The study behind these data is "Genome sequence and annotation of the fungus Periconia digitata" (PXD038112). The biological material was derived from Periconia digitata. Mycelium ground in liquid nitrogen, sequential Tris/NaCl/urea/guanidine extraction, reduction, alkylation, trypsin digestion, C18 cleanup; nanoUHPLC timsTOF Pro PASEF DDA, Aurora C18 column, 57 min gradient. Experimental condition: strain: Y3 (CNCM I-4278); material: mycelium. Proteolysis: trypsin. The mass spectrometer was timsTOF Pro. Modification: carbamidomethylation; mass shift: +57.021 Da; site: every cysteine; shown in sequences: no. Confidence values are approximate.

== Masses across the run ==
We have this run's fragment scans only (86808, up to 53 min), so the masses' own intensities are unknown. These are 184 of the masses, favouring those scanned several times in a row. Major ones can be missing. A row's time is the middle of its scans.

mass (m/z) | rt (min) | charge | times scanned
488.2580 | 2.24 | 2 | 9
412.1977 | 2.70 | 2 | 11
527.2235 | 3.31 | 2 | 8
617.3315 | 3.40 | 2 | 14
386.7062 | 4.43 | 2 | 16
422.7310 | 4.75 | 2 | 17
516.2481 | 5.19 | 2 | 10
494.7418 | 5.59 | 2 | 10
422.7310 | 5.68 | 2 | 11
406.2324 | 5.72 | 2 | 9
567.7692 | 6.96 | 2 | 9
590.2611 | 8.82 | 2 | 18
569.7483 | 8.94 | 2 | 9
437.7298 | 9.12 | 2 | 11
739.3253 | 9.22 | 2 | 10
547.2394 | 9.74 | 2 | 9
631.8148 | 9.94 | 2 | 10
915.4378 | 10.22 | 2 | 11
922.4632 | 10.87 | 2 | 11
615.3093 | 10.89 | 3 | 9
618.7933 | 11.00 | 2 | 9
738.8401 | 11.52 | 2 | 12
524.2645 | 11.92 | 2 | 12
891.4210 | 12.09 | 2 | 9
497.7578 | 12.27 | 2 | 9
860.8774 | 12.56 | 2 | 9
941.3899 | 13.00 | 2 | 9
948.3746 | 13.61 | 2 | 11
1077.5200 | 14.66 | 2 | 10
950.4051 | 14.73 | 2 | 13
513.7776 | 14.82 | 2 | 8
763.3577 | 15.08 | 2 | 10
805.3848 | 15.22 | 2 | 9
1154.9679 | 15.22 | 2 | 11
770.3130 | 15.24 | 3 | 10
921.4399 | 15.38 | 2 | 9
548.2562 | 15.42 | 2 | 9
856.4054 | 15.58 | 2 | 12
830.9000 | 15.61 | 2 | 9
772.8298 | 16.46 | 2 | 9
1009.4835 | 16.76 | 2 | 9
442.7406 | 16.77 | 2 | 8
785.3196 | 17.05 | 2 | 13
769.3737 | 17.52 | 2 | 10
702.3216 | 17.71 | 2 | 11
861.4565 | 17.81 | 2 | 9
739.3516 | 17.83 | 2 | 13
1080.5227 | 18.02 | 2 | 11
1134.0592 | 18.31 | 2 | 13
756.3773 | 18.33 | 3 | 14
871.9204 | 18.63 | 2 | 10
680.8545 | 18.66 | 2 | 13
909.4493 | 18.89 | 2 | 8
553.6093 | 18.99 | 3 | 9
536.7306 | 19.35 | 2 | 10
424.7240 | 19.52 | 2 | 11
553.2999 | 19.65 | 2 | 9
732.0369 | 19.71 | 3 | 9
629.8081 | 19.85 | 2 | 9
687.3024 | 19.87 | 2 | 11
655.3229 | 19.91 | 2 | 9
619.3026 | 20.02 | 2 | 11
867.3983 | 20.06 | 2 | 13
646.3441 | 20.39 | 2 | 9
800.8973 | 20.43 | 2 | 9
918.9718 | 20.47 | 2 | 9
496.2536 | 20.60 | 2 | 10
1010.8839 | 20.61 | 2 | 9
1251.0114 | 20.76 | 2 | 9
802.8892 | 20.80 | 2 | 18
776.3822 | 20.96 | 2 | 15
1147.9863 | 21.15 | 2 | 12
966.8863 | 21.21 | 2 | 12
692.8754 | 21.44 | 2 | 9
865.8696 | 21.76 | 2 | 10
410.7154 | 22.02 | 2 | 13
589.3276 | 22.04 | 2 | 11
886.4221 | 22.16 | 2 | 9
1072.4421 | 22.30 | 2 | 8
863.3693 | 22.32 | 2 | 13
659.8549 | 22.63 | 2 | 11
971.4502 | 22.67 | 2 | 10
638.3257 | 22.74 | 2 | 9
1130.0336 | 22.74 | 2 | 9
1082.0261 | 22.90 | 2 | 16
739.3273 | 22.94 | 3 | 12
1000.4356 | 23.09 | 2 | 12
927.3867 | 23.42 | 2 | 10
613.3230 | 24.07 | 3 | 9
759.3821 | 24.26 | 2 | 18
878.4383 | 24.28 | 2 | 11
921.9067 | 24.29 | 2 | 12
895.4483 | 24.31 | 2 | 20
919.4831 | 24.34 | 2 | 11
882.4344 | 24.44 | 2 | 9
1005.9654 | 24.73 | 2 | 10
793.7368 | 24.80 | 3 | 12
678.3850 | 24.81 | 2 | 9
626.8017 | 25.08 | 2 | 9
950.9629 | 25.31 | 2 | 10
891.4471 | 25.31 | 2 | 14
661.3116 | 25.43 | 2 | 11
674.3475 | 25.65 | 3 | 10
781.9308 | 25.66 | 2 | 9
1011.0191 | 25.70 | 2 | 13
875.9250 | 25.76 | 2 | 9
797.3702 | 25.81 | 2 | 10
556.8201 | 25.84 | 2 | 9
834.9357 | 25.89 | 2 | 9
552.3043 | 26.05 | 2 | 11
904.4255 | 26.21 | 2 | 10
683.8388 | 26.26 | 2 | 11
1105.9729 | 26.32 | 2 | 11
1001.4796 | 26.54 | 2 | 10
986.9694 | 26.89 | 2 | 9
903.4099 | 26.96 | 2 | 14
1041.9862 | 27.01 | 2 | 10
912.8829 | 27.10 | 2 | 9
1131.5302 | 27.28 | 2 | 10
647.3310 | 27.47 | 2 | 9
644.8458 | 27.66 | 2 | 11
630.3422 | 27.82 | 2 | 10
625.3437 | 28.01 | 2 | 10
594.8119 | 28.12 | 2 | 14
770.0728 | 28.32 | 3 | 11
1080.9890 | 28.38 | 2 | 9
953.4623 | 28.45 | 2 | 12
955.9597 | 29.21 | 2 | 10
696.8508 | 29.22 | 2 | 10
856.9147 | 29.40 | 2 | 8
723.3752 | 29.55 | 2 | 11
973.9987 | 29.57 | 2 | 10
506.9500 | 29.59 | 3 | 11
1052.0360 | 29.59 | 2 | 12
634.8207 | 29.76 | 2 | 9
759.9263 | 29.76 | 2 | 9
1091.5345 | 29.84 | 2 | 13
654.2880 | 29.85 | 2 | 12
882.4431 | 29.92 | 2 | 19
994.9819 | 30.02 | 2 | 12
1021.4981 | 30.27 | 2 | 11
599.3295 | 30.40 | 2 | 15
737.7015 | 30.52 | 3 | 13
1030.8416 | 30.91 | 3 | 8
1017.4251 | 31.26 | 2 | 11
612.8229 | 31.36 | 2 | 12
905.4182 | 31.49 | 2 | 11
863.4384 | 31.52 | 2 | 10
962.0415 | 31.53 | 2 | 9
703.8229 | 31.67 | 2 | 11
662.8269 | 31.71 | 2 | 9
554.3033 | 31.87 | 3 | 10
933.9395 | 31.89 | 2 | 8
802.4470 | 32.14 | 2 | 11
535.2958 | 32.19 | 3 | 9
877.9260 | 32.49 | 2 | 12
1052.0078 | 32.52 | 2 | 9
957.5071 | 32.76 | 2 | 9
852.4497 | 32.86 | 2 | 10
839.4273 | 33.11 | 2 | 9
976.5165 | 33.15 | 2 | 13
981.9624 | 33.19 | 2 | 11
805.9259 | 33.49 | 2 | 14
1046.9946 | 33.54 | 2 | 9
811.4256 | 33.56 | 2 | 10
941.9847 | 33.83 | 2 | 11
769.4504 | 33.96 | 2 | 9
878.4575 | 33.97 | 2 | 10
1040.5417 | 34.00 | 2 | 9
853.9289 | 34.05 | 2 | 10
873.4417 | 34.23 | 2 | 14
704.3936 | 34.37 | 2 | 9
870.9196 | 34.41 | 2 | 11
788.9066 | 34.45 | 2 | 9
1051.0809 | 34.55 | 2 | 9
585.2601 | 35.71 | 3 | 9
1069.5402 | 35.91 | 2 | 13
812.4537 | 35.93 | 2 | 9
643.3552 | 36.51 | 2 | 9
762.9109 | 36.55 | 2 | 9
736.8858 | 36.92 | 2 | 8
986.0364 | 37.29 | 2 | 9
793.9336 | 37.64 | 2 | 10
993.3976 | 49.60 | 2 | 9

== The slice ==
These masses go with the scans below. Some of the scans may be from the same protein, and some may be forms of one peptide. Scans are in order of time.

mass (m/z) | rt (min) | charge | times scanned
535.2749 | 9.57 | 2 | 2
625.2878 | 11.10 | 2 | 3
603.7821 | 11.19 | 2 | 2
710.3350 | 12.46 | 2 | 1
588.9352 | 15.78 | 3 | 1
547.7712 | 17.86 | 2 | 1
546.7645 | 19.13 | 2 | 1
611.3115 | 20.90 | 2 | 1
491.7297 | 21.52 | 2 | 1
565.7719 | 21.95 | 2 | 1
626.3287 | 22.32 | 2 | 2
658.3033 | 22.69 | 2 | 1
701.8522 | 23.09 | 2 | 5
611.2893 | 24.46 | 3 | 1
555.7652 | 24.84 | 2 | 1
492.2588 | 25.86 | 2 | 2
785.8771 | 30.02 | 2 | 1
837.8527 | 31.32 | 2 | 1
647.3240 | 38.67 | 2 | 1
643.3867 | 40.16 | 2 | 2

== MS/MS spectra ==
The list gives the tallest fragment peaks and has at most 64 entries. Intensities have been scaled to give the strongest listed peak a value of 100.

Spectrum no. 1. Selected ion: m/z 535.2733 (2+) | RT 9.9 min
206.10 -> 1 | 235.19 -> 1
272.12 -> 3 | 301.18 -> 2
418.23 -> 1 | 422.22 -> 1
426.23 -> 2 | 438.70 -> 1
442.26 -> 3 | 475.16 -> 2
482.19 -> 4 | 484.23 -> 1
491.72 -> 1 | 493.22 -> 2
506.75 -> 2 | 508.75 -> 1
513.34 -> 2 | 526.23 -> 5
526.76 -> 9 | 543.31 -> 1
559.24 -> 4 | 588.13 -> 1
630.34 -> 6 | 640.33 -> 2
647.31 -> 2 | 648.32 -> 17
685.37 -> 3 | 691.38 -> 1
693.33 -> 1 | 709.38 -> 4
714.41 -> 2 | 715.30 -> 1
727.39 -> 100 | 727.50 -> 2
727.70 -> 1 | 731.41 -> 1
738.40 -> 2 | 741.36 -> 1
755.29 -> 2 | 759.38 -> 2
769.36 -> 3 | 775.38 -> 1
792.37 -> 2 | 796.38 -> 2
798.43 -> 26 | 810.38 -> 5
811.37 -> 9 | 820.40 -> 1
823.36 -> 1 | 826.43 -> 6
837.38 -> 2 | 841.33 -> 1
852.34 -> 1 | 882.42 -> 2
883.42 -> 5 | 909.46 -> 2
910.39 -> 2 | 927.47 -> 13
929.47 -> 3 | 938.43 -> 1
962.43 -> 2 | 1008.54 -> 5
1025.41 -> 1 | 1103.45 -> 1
Potential peptides:
#1 AAEAPSTPTPK: secure
Protein: Nuclear pore complex NUP2/50/61 domain-containing protein (PDIGIT_LOCUS12671, A0A9W4UNN2)
Identified fragments: 272.12 b3+, 442.26 y4+, 526.76 parent-NH3++, 543.31 y5+, 630.34 y6+, 709.38 y7-H2O+, 727.39 y7+, 798.43 y8+, 909.46 y9-H2O+, 927.47 y9+

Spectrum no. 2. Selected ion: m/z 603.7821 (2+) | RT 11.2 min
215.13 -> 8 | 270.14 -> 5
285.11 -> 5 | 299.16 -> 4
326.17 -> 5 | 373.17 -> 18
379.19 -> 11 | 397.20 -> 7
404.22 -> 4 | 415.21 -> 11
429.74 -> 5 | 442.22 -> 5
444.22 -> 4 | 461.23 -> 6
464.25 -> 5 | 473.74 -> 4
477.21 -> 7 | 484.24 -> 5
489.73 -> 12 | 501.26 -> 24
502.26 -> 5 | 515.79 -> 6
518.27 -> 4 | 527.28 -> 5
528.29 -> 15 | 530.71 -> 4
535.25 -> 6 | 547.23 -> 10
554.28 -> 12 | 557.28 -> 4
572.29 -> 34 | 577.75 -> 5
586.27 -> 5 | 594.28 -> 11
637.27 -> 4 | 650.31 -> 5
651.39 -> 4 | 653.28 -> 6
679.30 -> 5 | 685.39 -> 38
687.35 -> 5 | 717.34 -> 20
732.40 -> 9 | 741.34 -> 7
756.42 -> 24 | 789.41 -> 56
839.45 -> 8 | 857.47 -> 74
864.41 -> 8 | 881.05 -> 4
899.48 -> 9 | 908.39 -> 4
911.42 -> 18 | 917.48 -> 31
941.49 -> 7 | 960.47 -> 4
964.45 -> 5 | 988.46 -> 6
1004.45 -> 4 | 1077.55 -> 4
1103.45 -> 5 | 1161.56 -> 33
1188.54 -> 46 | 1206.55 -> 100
Potential peptides:
#1 LDNFYQNHR: probable
Protein: Uncharacterized protein (PDIGIT_LOCUS3955, A0A9W4U6Z8)
Identified fragments: 489.73 y7++, 547.23 y8++, 554.28 y4+, 653.28 b5+, 717.34 y5+, 864.41 y6+, 1206.55 parent+

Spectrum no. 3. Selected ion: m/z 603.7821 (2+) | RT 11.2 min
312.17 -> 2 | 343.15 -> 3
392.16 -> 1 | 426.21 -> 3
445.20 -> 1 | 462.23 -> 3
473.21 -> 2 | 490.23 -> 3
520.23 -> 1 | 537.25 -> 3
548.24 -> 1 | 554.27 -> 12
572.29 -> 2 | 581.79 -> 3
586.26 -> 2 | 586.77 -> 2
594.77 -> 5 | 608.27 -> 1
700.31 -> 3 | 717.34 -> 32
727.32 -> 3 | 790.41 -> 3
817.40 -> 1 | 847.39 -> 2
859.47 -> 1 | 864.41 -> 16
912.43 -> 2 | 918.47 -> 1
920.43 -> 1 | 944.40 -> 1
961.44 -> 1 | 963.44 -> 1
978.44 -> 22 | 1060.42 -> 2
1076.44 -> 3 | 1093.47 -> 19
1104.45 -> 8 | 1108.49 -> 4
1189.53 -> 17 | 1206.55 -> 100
The same precursor as scan 2 and at about the same time. Shared peaks include scan 2's y4+, y5+ and y6+.
Potential peptides:
#1 LDNFYQNHR: secure
Protein: Uncharacterized protein (PDIGIT_LOCUS3955, A0A9W4U6Z8)
Identified fragments: 312.17 y2+, 343.15 b3+, 462.23 a4+, 490.23 b4+, 537.25 y4-NH3+, 554.27 y4+, 594.77 parent-H2O++, 700.31 y5-NH3+, 717.34 y5+, 864.41 y6+, 978.44 y7+, 1076.44 y8-NH3+, 1093.47 y8+, 1206.55 parent+

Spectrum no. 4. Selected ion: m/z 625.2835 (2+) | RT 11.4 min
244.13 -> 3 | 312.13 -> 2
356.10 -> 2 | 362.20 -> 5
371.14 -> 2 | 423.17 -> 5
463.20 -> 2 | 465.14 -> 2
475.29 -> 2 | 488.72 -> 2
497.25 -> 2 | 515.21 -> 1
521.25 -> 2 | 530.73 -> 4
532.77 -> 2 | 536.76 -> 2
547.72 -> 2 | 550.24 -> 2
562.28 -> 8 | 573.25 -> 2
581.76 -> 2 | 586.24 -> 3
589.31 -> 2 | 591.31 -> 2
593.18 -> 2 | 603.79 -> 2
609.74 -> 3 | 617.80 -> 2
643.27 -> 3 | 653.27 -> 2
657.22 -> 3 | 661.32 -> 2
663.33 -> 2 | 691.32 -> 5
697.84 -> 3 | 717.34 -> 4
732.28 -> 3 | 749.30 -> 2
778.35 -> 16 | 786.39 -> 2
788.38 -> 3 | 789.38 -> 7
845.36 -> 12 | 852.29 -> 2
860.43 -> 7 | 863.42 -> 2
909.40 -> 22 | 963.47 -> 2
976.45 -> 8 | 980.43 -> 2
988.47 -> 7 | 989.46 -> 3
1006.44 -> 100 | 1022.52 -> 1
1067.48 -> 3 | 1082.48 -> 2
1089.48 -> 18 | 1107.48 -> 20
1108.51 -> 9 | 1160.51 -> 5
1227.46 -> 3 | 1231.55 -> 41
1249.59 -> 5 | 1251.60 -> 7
Potential peptides:
#1 AATPMSEAEASGK: secure
Protein: Nuclear pore complex NUP2/50/61 domain-containing protein (PDIGIT_LOCUS12671, A0A9W4UNN2)
Identified fragments: 244.13 b3+, 362.20 y4+, 562.28 y6+, 691.32 y7+, 778.35 y8+, 909.40 y9+, 1006.44 y10+, 1089.48 y11-H2O+, 1107.48 y11+, 1160.51 y12-H2O+

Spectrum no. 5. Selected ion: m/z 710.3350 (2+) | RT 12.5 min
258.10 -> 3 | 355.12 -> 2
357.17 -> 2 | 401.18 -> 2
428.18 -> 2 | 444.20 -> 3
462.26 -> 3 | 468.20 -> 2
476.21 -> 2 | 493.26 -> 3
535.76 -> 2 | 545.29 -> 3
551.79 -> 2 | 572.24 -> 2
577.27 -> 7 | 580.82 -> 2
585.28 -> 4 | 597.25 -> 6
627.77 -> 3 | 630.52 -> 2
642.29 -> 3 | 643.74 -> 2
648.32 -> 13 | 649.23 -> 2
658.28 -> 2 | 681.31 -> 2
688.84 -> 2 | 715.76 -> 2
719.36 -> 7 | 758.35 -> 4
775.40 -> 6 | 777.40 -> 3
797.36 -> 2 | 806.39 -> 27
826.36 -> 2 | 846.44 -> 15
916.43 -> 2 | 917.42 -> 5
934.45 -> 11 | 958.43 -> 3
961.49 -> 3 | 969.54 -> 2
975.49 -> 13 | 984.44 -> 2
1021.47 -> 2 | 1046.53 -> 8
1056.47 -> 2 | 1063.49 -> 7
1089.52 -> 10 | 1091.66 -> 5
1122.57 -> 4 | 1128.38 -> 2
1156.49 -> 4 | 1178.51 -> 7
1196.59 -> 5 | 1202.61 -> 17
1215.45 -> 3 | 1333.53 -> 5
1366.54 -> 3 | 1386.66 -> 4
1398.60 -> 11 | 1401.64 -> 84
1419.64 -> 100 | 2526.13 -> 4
Potential peptides:
#1 QLDEQSAADESVK: secure
Protein: Phosphoglycerate mutase-like protein (PDIGIT_LOCUS15395, A0A9W4UU99)
Identified fragments: 357.17 b3+, 462.26 y4+, 597.25 b5-NH3+, 648.32 y6+, 719.36 y7+, 806.39 y8+, 826.36 b8-NH3+, 916.43 y9-H2O+, 917.42 y9-NH3+, 934.45 y9+, 1063.49 y10+, 1156.49 b11-H2O+, 1178.51 y11+

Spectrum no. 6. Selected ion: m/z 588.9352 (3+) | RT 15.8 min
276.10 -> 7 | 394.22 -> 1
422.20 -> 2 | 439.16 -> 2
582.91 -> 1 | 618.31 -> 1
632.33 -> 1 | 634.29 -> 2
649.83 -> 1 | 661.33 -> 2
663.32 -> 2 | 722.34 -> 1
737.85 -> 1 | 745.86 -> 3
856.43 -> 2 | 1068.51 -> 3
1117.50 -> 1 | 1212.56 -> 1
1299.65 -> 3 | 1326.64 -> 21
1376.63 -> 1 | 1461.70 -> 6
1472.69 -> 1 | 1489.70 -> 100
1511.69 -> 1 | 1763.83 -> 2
Potential peptides:
#1 INGHPDPDNRPIYPC: uncertain
Protein: Uncharacterized protein (PDIGIT_LOCUS3955, A0A9W4U6Z8), if the peptide is right
Identified fragments: 276.10 y2+, 394.22 a4+, 422.20 b4+, 439.16 y3+, 634.29 b6+, 1326.64 b12+, 1461.70 a13+, 1472.69 b13-NH3+, 1489.70 b13+

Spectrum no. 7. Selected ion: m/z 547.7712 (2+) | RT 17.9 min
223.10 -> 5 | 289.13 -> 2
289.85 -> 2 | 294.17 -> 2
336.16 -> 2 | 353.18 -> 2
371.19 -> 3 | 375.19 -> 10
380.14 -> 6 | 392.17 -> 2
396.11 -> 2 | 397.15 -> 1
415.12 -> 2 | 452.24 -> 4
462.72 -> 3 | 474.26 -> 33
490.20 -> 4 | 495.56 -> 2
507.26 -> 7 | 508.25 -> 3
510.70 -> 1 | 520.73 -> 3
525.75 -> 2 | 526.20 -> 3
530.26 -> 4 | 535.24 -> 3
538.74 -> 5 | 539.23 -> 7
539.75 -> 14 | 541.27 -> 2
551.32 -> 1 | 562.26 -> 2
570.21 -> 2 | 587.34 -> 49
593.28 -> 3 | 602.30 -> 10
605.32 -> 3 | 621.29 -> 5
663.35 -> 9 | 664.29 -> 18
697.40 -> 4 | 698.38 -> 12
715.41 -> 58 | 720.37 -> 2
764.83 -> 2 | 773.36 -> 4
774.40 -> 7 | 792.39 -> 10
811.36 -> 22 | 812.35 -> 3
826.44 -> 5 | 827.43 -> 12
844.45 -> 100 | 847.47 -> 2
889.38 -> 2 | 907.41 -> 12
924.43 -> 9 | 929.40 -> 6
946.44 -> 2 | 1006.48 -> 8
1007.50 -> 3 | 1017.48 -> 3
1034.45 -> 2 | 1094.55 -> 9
Potential peptides:
#1 SYEQLVAER: secure
Protein: Nuclear pore complex NUP2/50/61 domain-containing protein (PDIGIT_LOCUS12671, A0A9W4UNN2)
Identified fragments: 223.10 a2+, 294.17 y5++, 353.18 EQL-H2O internal, 371.19 EQL internal, 375.19 y3+, 380.14 b3+, 474.26 y4+, 587.34 y5+, 593.28 a5+, 621.29 b5+, 697.40 y6-H2O+, 698.38 y6-NH3+, 715.41 y6+, 773.36 b7-H2O+, 826.44 y7-H2O+, 827.43 y7-NH3+, 844.45 y7+, 1007.50 y8+

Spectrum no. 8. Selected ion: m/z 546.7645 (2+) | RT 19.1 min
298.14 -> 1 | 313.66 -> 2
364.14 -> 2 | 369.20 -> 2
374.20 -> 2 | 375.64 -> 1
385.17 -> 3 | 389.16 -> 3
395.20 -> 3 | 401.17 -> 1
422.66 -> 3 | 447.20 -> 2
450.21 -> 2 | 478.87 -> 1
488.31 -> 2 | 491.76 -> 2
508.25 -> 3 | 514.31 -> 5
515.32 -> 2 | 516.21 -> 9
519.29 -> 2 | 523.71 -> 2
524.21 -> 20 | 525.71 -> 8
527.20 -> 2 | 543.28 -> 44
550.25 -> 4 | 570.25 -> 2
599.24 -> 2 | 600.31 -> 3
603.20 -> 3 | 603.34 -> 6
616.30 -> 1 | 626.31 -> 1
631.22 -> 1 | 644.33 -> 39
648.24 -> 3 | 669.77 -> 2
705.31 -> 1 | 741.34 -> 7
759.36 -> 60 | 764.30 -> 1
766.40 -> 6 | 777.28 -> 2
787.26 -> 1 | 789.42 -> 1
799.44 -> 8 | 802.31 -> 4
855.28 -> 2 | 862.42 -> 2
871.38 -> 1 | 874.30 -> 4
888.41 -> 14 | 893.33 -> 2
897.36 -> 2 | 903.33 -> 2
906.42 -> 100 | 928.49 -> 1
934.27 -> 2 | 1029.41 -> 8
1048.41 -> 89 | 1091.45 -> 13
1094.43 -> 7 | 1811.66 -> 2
Potential peptides:
#1 SVFDTPEAAR: probable
Protein: Nuclear pore complex NUP2/50/61 domain-containing protein (PDIGIT_LOCUS12671, A0A9W4UNN2)
Identified fragments: 298.14 PEA internal, 313.66 y6-H2O++, 543.28 y5+, 550.25 b5+, 644.33 y6+, 741.34 y7-H2O+, 759.36 y7+, 888.41 y8-H2O+, 906.42 y8+

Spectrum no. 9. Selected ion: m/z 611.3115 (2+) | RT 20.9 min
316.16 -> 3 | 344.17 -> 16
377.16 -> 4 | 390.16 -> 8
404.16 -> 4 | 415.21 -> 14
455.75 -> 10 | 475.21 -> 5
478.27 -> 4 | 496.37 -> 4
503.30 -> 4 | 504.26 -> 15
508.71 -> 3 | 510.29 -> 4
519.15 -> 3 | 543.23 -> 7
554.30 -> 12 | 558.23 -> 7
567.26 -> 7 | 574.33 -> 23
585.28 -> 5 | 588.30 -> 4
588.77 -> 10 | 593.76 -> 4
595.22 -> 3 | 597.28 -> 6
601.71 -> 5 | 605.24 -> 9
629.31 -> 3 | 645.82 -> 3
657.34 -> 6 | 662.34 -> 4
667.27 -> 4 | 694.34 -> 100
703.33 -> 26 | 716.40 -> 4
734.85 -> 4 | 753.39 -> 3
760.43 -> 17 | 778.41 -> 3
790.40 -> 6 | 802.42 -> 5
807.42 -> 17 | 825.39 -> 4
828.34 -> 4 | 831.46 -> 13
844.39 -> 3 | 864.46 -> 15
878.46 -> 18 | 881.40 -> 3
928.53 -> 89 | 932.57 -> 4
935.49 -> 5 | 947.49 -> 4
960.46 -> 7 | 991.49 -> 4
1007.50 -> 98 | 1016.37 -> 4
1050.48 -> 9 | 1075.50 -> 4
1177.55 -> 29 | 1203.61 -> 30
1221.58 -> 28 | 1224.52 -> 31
Potential peptides:
#1 TIEAIPGTYEK: probable
Protein: Fe2OG dioxygenase domain-containing protein (PDIGIT_LOCUS5281, A0A9W4UA36)
Identified fragments: 344.17 b3+, 415.21 b4+, 504.26 y9++, 510.29 b5-H2O+, 597.28 y5+, 694.34 y6+, 790.40 y7-NH3+, 807.42 y7+, 878.46 y8+, 1007.50 y9+

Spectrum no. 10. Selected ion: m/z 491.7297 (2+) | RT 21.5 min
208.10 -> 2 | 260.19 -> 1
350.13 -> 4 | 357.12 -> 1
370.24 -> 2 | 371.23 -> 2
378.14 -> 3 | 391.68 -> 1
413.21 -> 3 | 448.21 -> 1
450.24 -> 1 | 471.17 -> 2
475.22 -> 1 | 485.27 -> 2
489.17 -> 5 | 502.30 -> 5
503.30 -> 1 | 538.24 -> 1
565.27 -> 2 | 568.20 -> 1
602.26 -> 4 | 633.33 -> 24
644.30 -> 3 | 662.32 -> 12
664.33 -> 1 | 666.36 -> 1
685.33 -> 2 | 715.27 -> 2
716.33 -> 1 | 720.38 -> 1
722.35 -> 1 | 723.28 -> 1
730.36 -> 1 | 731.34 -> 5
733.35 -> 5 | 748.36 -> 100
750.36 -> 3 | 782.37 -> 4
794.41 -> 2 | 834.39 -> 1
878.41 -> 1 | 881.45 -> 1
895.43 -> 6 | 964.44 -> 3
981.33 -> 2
Potential peptides:
#1 SFDMNQLK: secure
Protein: Uncharacterized protein (PDIGIT_LOCUS3955, A0A9W4U6Z8)
Identified fragments: 350.13 b3+, 371.23 y3-NH3+, 485.27 y4-NH3+, 489.17 DMNQ internal, 502.30 y4+, 633.33 y5+, 723.28 b6+, 730.36 y6-H2O+, 731.34 y6-NH3+, 748.36 y6+, 878.41 y7-NH3+, 895.43 y7+

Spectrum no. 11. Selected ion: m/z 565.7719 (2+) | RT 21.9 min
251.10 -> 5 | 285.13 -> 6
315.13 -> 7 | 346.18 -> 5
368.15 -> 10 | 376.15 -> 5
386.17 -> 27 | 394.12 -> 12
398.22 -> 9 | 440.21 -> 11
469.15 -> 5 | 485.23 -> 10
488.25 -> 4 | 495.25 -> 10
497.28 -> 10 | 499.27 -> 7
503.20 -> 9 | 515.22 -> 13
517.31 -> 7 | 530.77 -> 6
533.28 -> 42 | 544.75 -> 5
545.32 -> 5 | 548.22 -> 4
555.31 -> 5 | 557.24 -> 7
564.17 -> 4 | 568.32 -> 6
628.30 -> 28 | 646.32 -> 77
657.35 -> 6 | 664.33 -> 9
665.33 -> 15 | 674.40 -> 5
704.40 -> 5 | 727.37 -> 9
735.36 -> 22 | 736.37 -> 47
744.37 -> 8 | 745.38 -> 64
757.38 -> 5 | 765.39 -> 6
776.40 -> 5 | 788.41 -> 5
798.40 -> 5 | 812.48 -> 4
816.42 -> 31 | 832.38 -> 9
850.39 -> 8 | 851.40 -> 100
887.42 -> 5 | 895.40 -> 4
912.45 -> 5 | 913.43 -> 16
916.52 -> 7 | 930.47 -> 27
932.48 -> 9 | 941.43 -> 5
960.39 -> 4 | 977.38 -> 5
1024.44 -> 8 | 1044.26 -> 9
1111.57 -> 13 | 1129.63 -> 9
Potential peptides:
#1 AENAVLFHTE: secure
Protein: Nuclear pore complex NUP2/50/61 domain-containing protein (PDIGIT_LOCUS12671, A0A9W4UNN2)
Identified fragments: 315.13 b3+, 368.15 b4-H2O+, 386.17 b4+, 398.22 LFH internal, 485.23 b5+, 499.27 LFHT internal, 515.22 y4-H2O+, 628.30 y5-H2O+, 646.32 y5+, 727.37 b7-H2O+, 745.38 b7+, 798.40 y7-H2O+, 816.42 y7+, 912.45 y8-H2O+, 913.43 y8-NH3+, 930.47 y8+

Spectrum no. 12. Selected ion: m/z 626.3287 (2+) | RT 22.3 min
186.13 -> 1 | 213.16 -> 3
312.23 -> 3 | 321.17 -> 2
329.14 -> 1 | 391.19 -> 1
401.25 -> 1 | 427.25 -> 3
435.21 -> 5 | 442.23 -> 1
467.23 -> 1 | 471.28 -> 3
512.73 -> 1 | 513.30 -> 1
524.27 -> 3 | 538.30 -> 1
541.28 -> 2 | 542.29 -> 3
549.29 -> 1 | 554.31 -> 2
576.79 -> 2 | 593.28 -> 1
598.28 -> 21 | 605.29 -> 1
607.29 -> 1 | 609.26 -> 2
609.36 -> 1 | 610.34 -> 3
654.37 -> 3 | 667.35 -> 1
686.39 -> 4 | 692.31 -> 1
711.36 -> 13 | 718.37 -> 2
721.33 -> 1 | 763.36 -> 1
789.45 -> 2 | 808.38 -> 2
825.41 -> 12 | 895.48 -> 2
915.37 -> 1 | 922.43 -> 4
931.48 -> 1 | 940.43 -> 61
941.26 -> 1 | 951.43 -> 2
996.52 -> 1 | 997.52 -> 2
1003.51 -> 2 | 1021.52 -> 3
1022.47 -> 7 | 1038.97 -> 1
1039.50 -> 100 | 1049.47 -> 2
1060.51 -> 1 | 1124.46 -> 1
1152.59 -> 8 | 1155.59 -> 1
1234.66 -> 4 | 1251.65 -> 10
Potential peptides: unknown

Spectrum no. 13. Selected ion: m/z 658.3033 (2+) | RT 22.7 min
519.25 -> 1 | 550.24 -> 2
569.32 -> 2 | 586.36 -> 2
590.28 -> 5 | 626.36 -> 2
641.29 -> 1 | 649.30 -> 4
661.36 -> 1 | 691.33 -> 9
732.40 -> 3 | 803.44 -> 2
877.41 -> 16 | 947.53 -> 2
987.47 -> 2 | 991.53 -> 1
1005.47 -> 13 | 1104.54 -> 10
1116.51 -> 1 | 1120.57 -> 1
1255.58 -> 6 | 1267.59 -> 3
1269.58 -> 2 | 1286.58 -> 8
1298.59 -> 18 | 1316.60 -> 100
Potential peptides: none found
Several fragments fit a peptide of similar m/z: VIVQWTANTER (2+), giving 590.28 y5+, 691.33 y6+, 877.41 y7+, 1005.47 y8+, 1104.54 y9+

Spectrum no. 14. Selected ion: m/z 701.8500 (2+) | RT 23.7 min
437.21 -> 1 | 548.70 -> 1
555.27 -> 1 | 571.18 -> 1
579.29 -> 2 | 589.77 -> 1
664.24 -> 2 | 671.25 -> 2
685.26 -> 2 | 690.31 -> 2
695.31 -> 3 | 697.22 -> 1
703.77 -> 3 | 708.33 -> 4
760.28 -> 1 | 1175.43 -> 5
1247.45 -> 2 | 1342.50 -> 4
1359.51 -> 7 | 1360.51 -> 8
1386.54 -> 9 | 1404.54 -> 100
Potential peptides: no peptide assigned

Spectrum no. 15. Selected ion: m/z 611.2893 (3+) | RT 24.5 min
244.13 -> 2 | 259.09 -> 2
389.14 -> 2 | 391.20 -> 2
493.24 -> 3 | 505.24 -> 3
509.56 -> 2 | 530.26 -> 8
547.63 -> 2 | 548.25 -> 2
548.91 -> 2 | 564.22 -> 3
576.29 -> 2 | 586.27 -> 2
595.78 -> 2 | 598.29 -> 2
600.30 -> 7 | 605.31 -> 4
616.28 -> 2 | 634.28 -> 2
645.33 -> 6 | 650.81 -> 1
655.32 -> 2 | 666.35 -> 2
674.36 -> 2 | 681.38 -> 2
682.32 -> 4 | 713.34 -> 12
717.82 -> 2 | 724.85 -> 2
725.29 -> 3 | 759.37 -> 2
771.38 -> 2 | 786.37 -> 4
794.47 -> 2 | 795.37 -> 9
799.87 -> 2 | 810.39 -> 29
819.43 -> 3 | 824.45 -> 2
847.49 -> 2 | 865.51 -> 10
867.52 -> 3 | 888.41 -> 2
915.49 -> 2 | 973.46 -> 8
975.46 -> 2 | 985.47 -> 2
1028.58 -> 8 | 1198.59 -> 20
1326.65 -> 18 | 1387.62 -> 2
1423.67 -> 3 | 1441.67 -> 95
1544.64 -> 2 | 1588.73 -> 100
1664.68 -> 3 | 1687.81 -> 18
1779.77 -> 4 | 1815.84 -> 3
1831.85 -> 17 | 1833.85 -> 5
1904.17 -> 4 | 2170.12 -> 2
Potential peptides:
#1 GSVFDQGRPENPFPER: secure
Protein: Nuclear pore complex NUP2/50/61 domain-containing protein (PDIGIT_LOCUS12671, A0A9W4UNN2)
Identified fragments: 244.13 b3+, 391.20 b4+, 493.24 y8++, 634.28 b6+, 645.33 y5+, 655.32 y11-NH3++, 759.37 y6+, 786.37 y13-NH3++, 888.41 y7+, 985.47 y8+, 1198.59 y10+, 1326.65 y11+, 1423.67 y12-H2O+, 1441.67 y12+, 1588.73 y13+, 1687.81 y14+, 1831.85 parent+

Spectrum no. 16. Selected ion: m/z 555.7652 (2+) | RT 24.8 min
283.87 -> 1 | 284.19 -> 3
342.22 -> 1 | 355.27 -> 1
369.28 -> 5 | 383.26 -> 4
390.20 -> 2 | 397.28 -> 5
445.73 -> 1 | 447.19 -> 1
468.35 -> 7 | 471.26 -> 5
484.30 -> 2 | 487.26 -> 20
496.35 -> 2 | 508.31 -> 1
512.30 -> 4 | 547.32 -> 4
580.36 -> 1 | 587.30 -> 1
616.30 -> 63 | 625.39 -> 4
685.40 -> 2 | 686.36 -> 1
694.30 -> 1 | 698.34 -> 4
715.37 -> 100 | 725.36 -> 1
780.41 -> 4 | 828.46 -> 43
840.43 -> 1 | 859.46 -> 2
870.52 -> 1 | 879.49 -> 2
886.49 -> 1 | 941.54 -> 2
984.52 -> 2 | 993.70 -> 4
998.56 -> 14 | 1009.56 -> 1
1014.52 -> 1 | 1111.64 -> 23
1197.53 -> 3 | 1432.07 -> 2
Potential peptides: unidentified
Several fragments fit a peptide of similar m/z: IGLIVEGSPAR (2+), giving 397.28 b4+, 496.35 b5+, 616.30 y6+, 715.37 y7+, 828.46 y8+, 941.54 y9+, 998.56 y10+

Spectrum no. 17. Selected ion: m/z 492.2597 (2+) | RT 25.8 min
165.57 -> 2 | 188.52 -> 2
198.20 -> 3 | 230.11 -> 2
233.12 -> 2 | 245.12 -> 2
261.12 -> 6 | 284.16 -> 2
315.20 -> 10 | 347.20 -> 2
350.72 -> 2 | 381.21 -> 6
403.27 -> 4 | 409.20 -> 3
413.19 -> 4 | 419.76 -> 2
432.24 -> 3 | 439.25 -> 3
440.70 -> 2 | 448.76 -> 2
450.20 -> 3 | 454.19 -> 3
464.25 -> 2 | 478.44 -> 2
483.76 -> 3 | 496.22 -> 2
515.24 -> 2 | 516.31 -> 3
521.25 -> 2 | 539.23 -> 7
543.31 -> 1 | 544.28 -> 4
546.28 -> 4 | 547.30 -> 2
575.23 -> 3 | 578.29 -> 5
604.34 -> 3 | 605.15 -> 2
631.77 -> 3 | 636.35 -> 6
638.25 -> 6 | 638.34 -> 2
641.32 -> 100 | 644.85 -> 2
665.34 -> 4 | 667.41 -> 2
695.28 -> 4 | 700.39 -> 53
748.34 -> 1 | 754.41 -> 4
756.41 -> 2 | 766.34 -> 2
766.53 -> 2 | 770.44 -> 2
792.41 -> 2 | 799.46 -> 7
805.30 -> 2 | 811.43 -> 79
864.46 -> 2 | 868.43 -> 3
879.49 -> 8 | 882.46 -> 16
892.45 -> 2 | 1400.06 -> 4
Potential peptides:
#1 TAGLPYFSK: secure
Protein: Uncharacterized protein (PDIGIT_LOCUS3955, A0A9W4U6Z8)
Identified fragments: 230.11 b3+, 261.12 PY internal, 381.21 y3+, 483.76 parent-NH3++, 544.28 y4+, 641.32 y5+, 754.41 y6+, 811.43 y7+, 864.46 y8-H2O+, 882.46 y8+

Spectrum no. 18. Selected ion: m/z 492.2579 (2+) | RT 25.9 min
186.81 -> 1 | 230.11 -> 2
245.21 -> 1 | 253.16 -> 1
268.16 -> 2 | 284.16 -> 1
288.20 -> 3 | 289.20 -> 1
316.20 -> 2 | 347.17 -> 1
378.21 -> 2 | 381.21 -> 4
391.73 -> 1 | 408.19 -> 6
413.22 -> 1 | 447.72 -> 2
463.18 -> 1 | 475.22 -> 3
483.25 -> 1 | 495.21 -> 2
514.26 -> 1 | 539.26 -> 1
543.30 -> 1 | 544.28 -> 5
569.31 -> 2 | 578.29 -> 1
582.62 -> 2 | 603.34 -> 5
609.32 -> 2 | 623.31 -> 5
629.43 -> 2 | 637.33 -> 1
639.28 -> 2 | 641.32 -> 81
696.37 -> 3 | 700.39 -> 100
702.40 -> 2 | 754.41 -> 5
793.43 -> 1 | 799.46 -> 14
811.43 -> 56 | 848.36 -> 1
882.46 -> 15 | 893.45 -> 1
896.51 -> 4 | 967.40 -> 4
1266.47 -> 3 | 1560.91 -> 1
The same precursor as scan 17 and at about the same time. The peaks in common include that scan's b3+, y3+, y4+, y5+, y6+, y7+ and y8+.
Potential peptides:
#1 TAGLPYFSK: secure
Protein: Uncharacterized protein (PDIGIT_LOCUS3955, A0A9W4U6Z8)
Identified fragments: 230.11 b3+, 268.16 GLP internal, 381.21 y3+, 408.19 PYF internal, 483.25 parent-H2O++, 544.28 y4+, 623.31 y5-H2O+, 641.32 y5+, 754.41 y6+, 793.43 y7-H2O+, 811.43 y7+, 882.46 y8+

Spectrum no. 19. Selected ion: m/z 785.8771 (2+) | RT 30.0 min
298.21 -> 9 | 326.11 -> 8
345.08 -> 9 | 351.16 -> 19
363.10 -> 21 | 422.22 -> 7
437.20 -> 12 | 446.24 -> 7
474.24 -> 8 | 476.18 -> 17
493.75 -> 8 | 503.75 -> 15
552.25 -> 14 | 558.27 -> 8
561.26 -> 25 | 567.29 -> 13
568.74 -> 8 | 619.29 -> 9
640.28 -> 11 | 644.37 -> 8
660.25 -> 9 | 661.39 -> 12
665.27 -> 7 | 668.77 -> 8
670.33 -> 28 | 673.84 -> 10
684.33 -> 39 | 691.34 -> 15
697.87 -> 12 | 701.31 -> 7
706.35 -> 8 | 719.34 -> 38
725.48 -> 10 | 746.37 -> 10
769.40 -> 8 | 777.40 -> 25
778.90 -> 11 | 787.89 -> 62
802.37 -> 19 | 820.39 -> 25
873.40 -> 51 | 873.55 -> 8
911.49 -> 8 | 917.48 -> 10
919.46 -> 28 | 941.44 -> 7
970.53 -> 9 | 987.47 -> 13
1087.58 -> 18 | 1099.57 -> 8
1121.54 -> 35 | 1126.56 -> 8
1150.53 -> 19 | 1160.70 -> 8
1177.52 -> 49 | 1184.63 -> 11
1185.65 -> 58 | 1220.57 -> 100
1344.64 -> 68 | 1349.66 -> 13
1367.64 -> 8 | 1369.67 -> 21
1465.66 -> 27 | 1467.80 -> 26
Potential peptides:
#1 NHGIPEATVSDVFAN: secure
Protein: Fe2OG dioxygenase domain-containing protein (PDIGIT_LOCUS5281, A0A9W4UA36)
Identified fragments: 351.16 y3+, 422.22 b4+, 503.75 b10++, 552.25 b11-H2O++, 561.26 b11++, 684.33 b13++, 719.34 b7+, 802.37 b8-H2O+, 820.39 b8+, 919.46 b9+, 1121.54 b11+, 1220.57 b12+, 1349.66 b13-H2O+, 1367.64 b13+

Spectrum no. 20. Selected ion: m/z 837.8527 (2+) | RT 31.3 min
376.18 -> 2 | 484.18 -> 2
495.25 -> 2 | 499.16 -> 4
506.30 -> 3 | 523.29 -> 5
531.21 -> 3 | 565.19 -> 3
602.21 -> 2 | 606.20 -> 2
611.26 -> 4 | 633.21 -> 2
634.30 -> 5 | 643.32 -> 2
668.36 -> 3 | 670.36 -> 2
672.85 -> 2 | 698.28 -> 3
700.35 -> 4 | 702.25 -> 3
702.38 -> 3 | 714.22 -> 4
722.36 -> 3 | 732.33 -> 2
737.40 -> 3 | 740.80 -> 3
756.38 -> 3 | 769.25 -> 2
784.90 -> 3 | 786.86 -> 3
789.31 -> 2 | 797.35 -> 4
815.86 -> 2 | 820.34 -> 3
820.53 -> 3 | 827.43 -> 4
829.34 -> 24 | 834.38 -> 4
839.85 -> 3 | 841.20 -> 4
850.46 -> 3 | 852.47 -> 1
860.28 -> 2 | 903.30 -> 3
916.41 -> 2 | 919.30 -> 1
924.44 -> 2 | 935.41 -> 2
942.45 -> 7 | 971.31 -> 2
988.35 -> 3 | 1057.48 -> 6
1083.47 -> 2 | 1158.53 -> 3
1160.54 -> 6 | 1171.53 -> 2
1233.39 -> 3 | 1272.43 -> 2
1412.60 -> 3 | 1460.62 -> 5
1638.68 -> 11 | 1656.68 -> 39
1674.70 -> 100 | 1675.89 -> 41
Potential peptides:
#1 QSDADTDDASFDFIK: probable
Protein: Phosphoglycerate mutase-like protein (PDIGIT_LOCUS15395, A0A9W4UU99)
Identified fragments: 756.38 y6+, 827.43 y7+, 829.34 parent-NH3++, 924.44 y8-H2O+, 942.45 y8+, 988.35 b10-H2O+, 1057.48 y9+, 1158.53 y10+, 1674.70 parent+

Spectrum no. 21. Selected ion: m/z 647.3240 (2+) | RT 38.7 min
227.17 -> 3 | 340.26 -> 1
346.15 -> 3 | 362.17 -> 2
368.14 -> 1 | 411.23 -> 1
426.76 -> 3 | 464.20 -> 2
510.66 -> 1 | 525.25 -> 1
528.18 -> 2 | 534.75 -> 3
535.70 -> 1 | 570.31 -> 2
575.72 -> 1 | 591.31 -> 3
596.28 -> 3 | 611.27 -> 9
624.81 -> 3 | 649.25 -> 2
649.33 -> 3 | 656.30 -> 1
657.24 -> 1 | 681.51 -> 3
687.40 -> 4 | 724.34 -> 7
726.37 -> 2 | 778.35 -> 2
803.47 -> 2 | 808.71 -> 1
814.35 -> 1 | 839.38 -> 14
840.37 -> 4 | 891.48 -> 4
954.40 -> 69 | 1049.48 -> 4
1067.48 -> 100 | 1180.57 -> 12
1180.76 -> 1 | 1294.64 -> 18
Potential peptides:
#1 LLLDDIFDSDK: secure
Protein: Phosphoglycerate mutase-like protein (PDIGIT_LOCUS15395, A0A9W4UU99)
Identified fragments: 227.17 b2+, 340.26 b3+, 464.20 y4+, 525.25 y9-H2O++, 570.31 b5+, 611.27 y5+, 724.34 y6+, 839.38 y7+, 954.40 y8+, 1049.48 y9-H2O+, 1067.48 y9+, 1180.57 y10+

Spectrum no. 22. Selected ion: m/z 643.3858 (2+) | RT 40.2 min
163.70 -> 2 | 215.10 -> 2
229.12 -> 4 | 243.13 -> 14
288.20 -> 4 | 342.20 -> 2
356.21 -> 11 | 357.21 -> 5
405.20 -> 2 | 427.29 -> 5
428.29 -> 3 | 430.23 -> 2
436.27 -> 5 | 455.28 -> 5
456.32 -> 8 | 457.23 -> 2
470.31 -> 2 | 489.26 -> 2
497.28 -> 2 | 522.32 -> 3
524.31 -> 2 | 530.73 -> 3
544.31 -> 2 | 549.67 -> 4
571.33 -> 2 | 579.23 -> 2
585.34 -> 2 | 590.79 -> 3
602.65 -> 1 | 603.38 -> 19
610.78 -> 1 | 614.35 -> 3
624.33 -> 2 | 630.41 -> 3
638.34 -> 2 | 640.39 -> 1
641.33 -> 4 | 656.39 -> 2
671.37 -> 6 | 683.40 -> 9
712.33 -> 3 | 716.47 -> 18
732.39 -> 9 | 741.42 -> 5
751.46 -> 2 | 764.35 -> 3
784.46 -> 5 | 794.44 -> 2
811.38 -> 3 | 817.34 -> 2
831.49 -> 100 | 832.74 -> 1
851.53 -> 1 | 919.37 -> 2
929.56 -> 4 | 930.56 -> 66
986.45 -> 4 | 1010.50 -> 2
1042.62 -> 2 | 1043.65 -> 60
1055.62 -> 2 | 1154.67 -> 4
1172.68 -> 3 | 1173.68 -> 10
Potential peptides:
#1 LEIVDIFPVLK: secure
Protein: Uncharacterized protein (PDIGIT_LOCUS3955, A0A9W4U6Z8)
Identified fragments: 229.12 DI internal, 243.13 b2+, 356.21 b3+, 427.29 a4+, 455.28 b4+, 456.32 y4+, 457.23 EIVD internal, 522.32 y9++, 603.38 y5+, 683.40 b6+, 716.47 y6+, 831.49 y7+, 930.56 y8+, 1043.65 y9+, 1154.67 y10-H2O+, 1172.68 y10+

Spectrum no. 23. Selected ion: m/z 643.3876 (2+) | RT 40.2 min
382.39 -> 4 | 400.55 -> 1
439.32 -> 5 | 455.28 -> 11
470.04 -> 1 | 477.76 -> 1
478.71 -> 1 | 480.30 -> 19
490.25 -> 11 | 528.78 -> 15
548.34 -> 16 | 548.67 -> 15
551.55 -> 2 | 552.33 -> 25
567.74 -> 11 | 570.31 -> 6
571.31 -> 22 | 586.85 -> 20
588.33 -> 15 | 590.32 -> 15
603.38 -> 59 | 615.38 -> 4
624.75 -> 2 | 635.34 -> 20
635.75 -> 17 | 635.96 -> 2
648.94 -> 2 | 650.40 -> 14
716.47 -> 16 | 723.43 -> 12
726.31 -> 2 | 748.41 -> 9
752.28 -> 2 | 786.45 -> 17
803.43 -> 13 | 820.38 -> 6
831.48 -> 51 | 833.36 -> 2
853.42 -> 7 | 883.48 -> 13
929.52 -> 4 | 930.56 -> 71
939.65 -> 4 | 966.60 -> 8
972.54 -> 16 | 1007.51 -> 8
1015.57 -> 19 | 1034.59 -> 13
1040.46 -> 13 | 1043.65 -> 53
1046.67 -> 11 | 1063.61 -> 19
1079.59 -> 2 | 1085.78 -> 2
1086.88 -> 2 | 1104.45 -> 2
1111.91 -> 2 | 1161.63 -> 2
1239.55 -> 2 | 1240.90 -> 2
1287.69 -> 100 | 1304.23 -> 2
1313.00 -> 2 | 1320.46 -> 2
The same precursor as scan 22 and at about the same time. The peaks in common include that scan's b4+, y5+, y6+, y7+, y8+ and y9+.
Potential peptides:
#1 LEIVDIFPVLK: secure
Protein: Uncharacterized protein (PDIGIT_LOCUS3955, A0A9W4U6Z8)
Identified fragments: 455.28 b4+, 570.31 b5+, 586.85 y10++, 603.38 y5+, 716.47 y6+, 831.48 y7+, 930.56 y8+, 1043.65 y9+

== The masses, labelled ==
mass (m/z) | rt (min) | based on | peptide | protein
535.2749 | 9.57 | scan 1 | AAEAPSTPTPK | Nuclear pore complex NUP2/50/61 domain-containing protein (A0A9W4UNN2)
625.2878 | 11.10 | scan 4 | AATPMSEAEASGK | Nuclear pore complex NUP2/50/61 domain-containing protein (A0A9W4UNN2)
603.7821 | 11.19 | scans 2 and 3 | LDNFYQNHR | Uncharacterized protein (A0A9W4U6Z8)
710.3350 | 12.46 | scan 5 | QLDEQSAADESVK | Phosphoglycerate mutase-like protein (A0A9W4UU99)
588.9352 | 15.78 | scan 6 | INGHPDPDNRPIYPC (uncertain) | Uncharacterized protein (A0A9W4U6Z8), if the peptide is right
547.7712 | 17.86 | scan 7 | SYEQLVAER | Nuclear pore complex NUP2/50/61 domain-containing protein (A0A9W4UNN2)
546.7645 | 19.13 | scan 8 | SVFDTPEAAR | Nuclear pore complex NUP2/50/61 domain-containing protein (A0A9W4UNN2)
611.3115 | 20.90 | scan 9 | TIEAIPGTYEK | Fe2OG dioxygenase domain-containing protein (A0A9W4UA36)
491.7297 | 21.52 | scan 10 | SFDMNQLK | Uncharacterized protein (A0A9W4U6Z8)
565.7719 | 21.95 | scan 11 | AENAVLFHTE | Nuclear pore complex NUP2/50/61 domain-containing protein (A0A9W4UNN2)
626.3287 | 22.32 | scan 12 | unknown | -
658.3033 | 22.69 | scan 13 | unknown | -
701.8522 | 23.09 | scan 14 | unknown | -
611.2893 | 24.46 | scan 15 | GSVFDQGRPENPFPER | Nuclear pore complex NUP2/50/61 domain-containing protein (A0A9W4UNN2)
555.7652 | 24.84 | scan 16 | unknown | -
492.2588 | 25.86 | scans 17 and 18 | TAGLPYFSK | Uncharacterized protein (A0A9W4U6Z8)
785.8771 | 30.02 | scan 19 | NHGIPEATVSDVFAN | Fe2OG dioxygenase domain-containing protein (A0A9W4UA36)
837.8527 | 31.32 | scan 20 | QSDADTDDASFDFIK | Phosphoglycerate mutase-like protein (A0A9W4UU99)
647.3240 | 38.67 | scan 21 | LLLDDIFDSDK | Phosphoglycerate mutase-like protein (A0A9W4UU99)
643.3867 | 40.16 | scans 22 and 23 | LEIVDIFPVLK | Uncharacterized protein (A0A9W4U6Z8)

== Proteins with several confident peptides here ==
- Scans 1, 4, 7, 8, 11 and 15: 6 peptides of Nuclear pore complex NUP2/50/61 domain-containing protein (PDIGIT_LOCUS12671, A0A9W4UNN2). These scans cover residues 33-48, 773-783, 883-891, 981-990, 1188-1200 and 1228-1237 of its 1337 residues.
- Scans 2, 3, 10, 17, 18, 22 and 23: 4 peptides of Uncharacterized protein (PDIGIT_LOCUS3955, A0A9W4U6Z8). These scans cover residues 169-177, 182-189, 324-332 and 349-359 of its 439 residues. Scan 6 may belong here too.
- Scans 5, 20 and 21: 3 peptides of Phosphoglycerate mutase-like protein (PDIGIT_LOCUS15395, A0A9W4UU99). These scans cover residues 118-132, 164-176 and 339-349 of its 419 residues.
- Scans 9 and 19: 2 peptides of Fe2OG dioxygenase domain-containing protein (PDIGIT_LOCUS5281, A0A9W4UA36). These scans cover residues 365-379 and 625-635 of its 657 residues.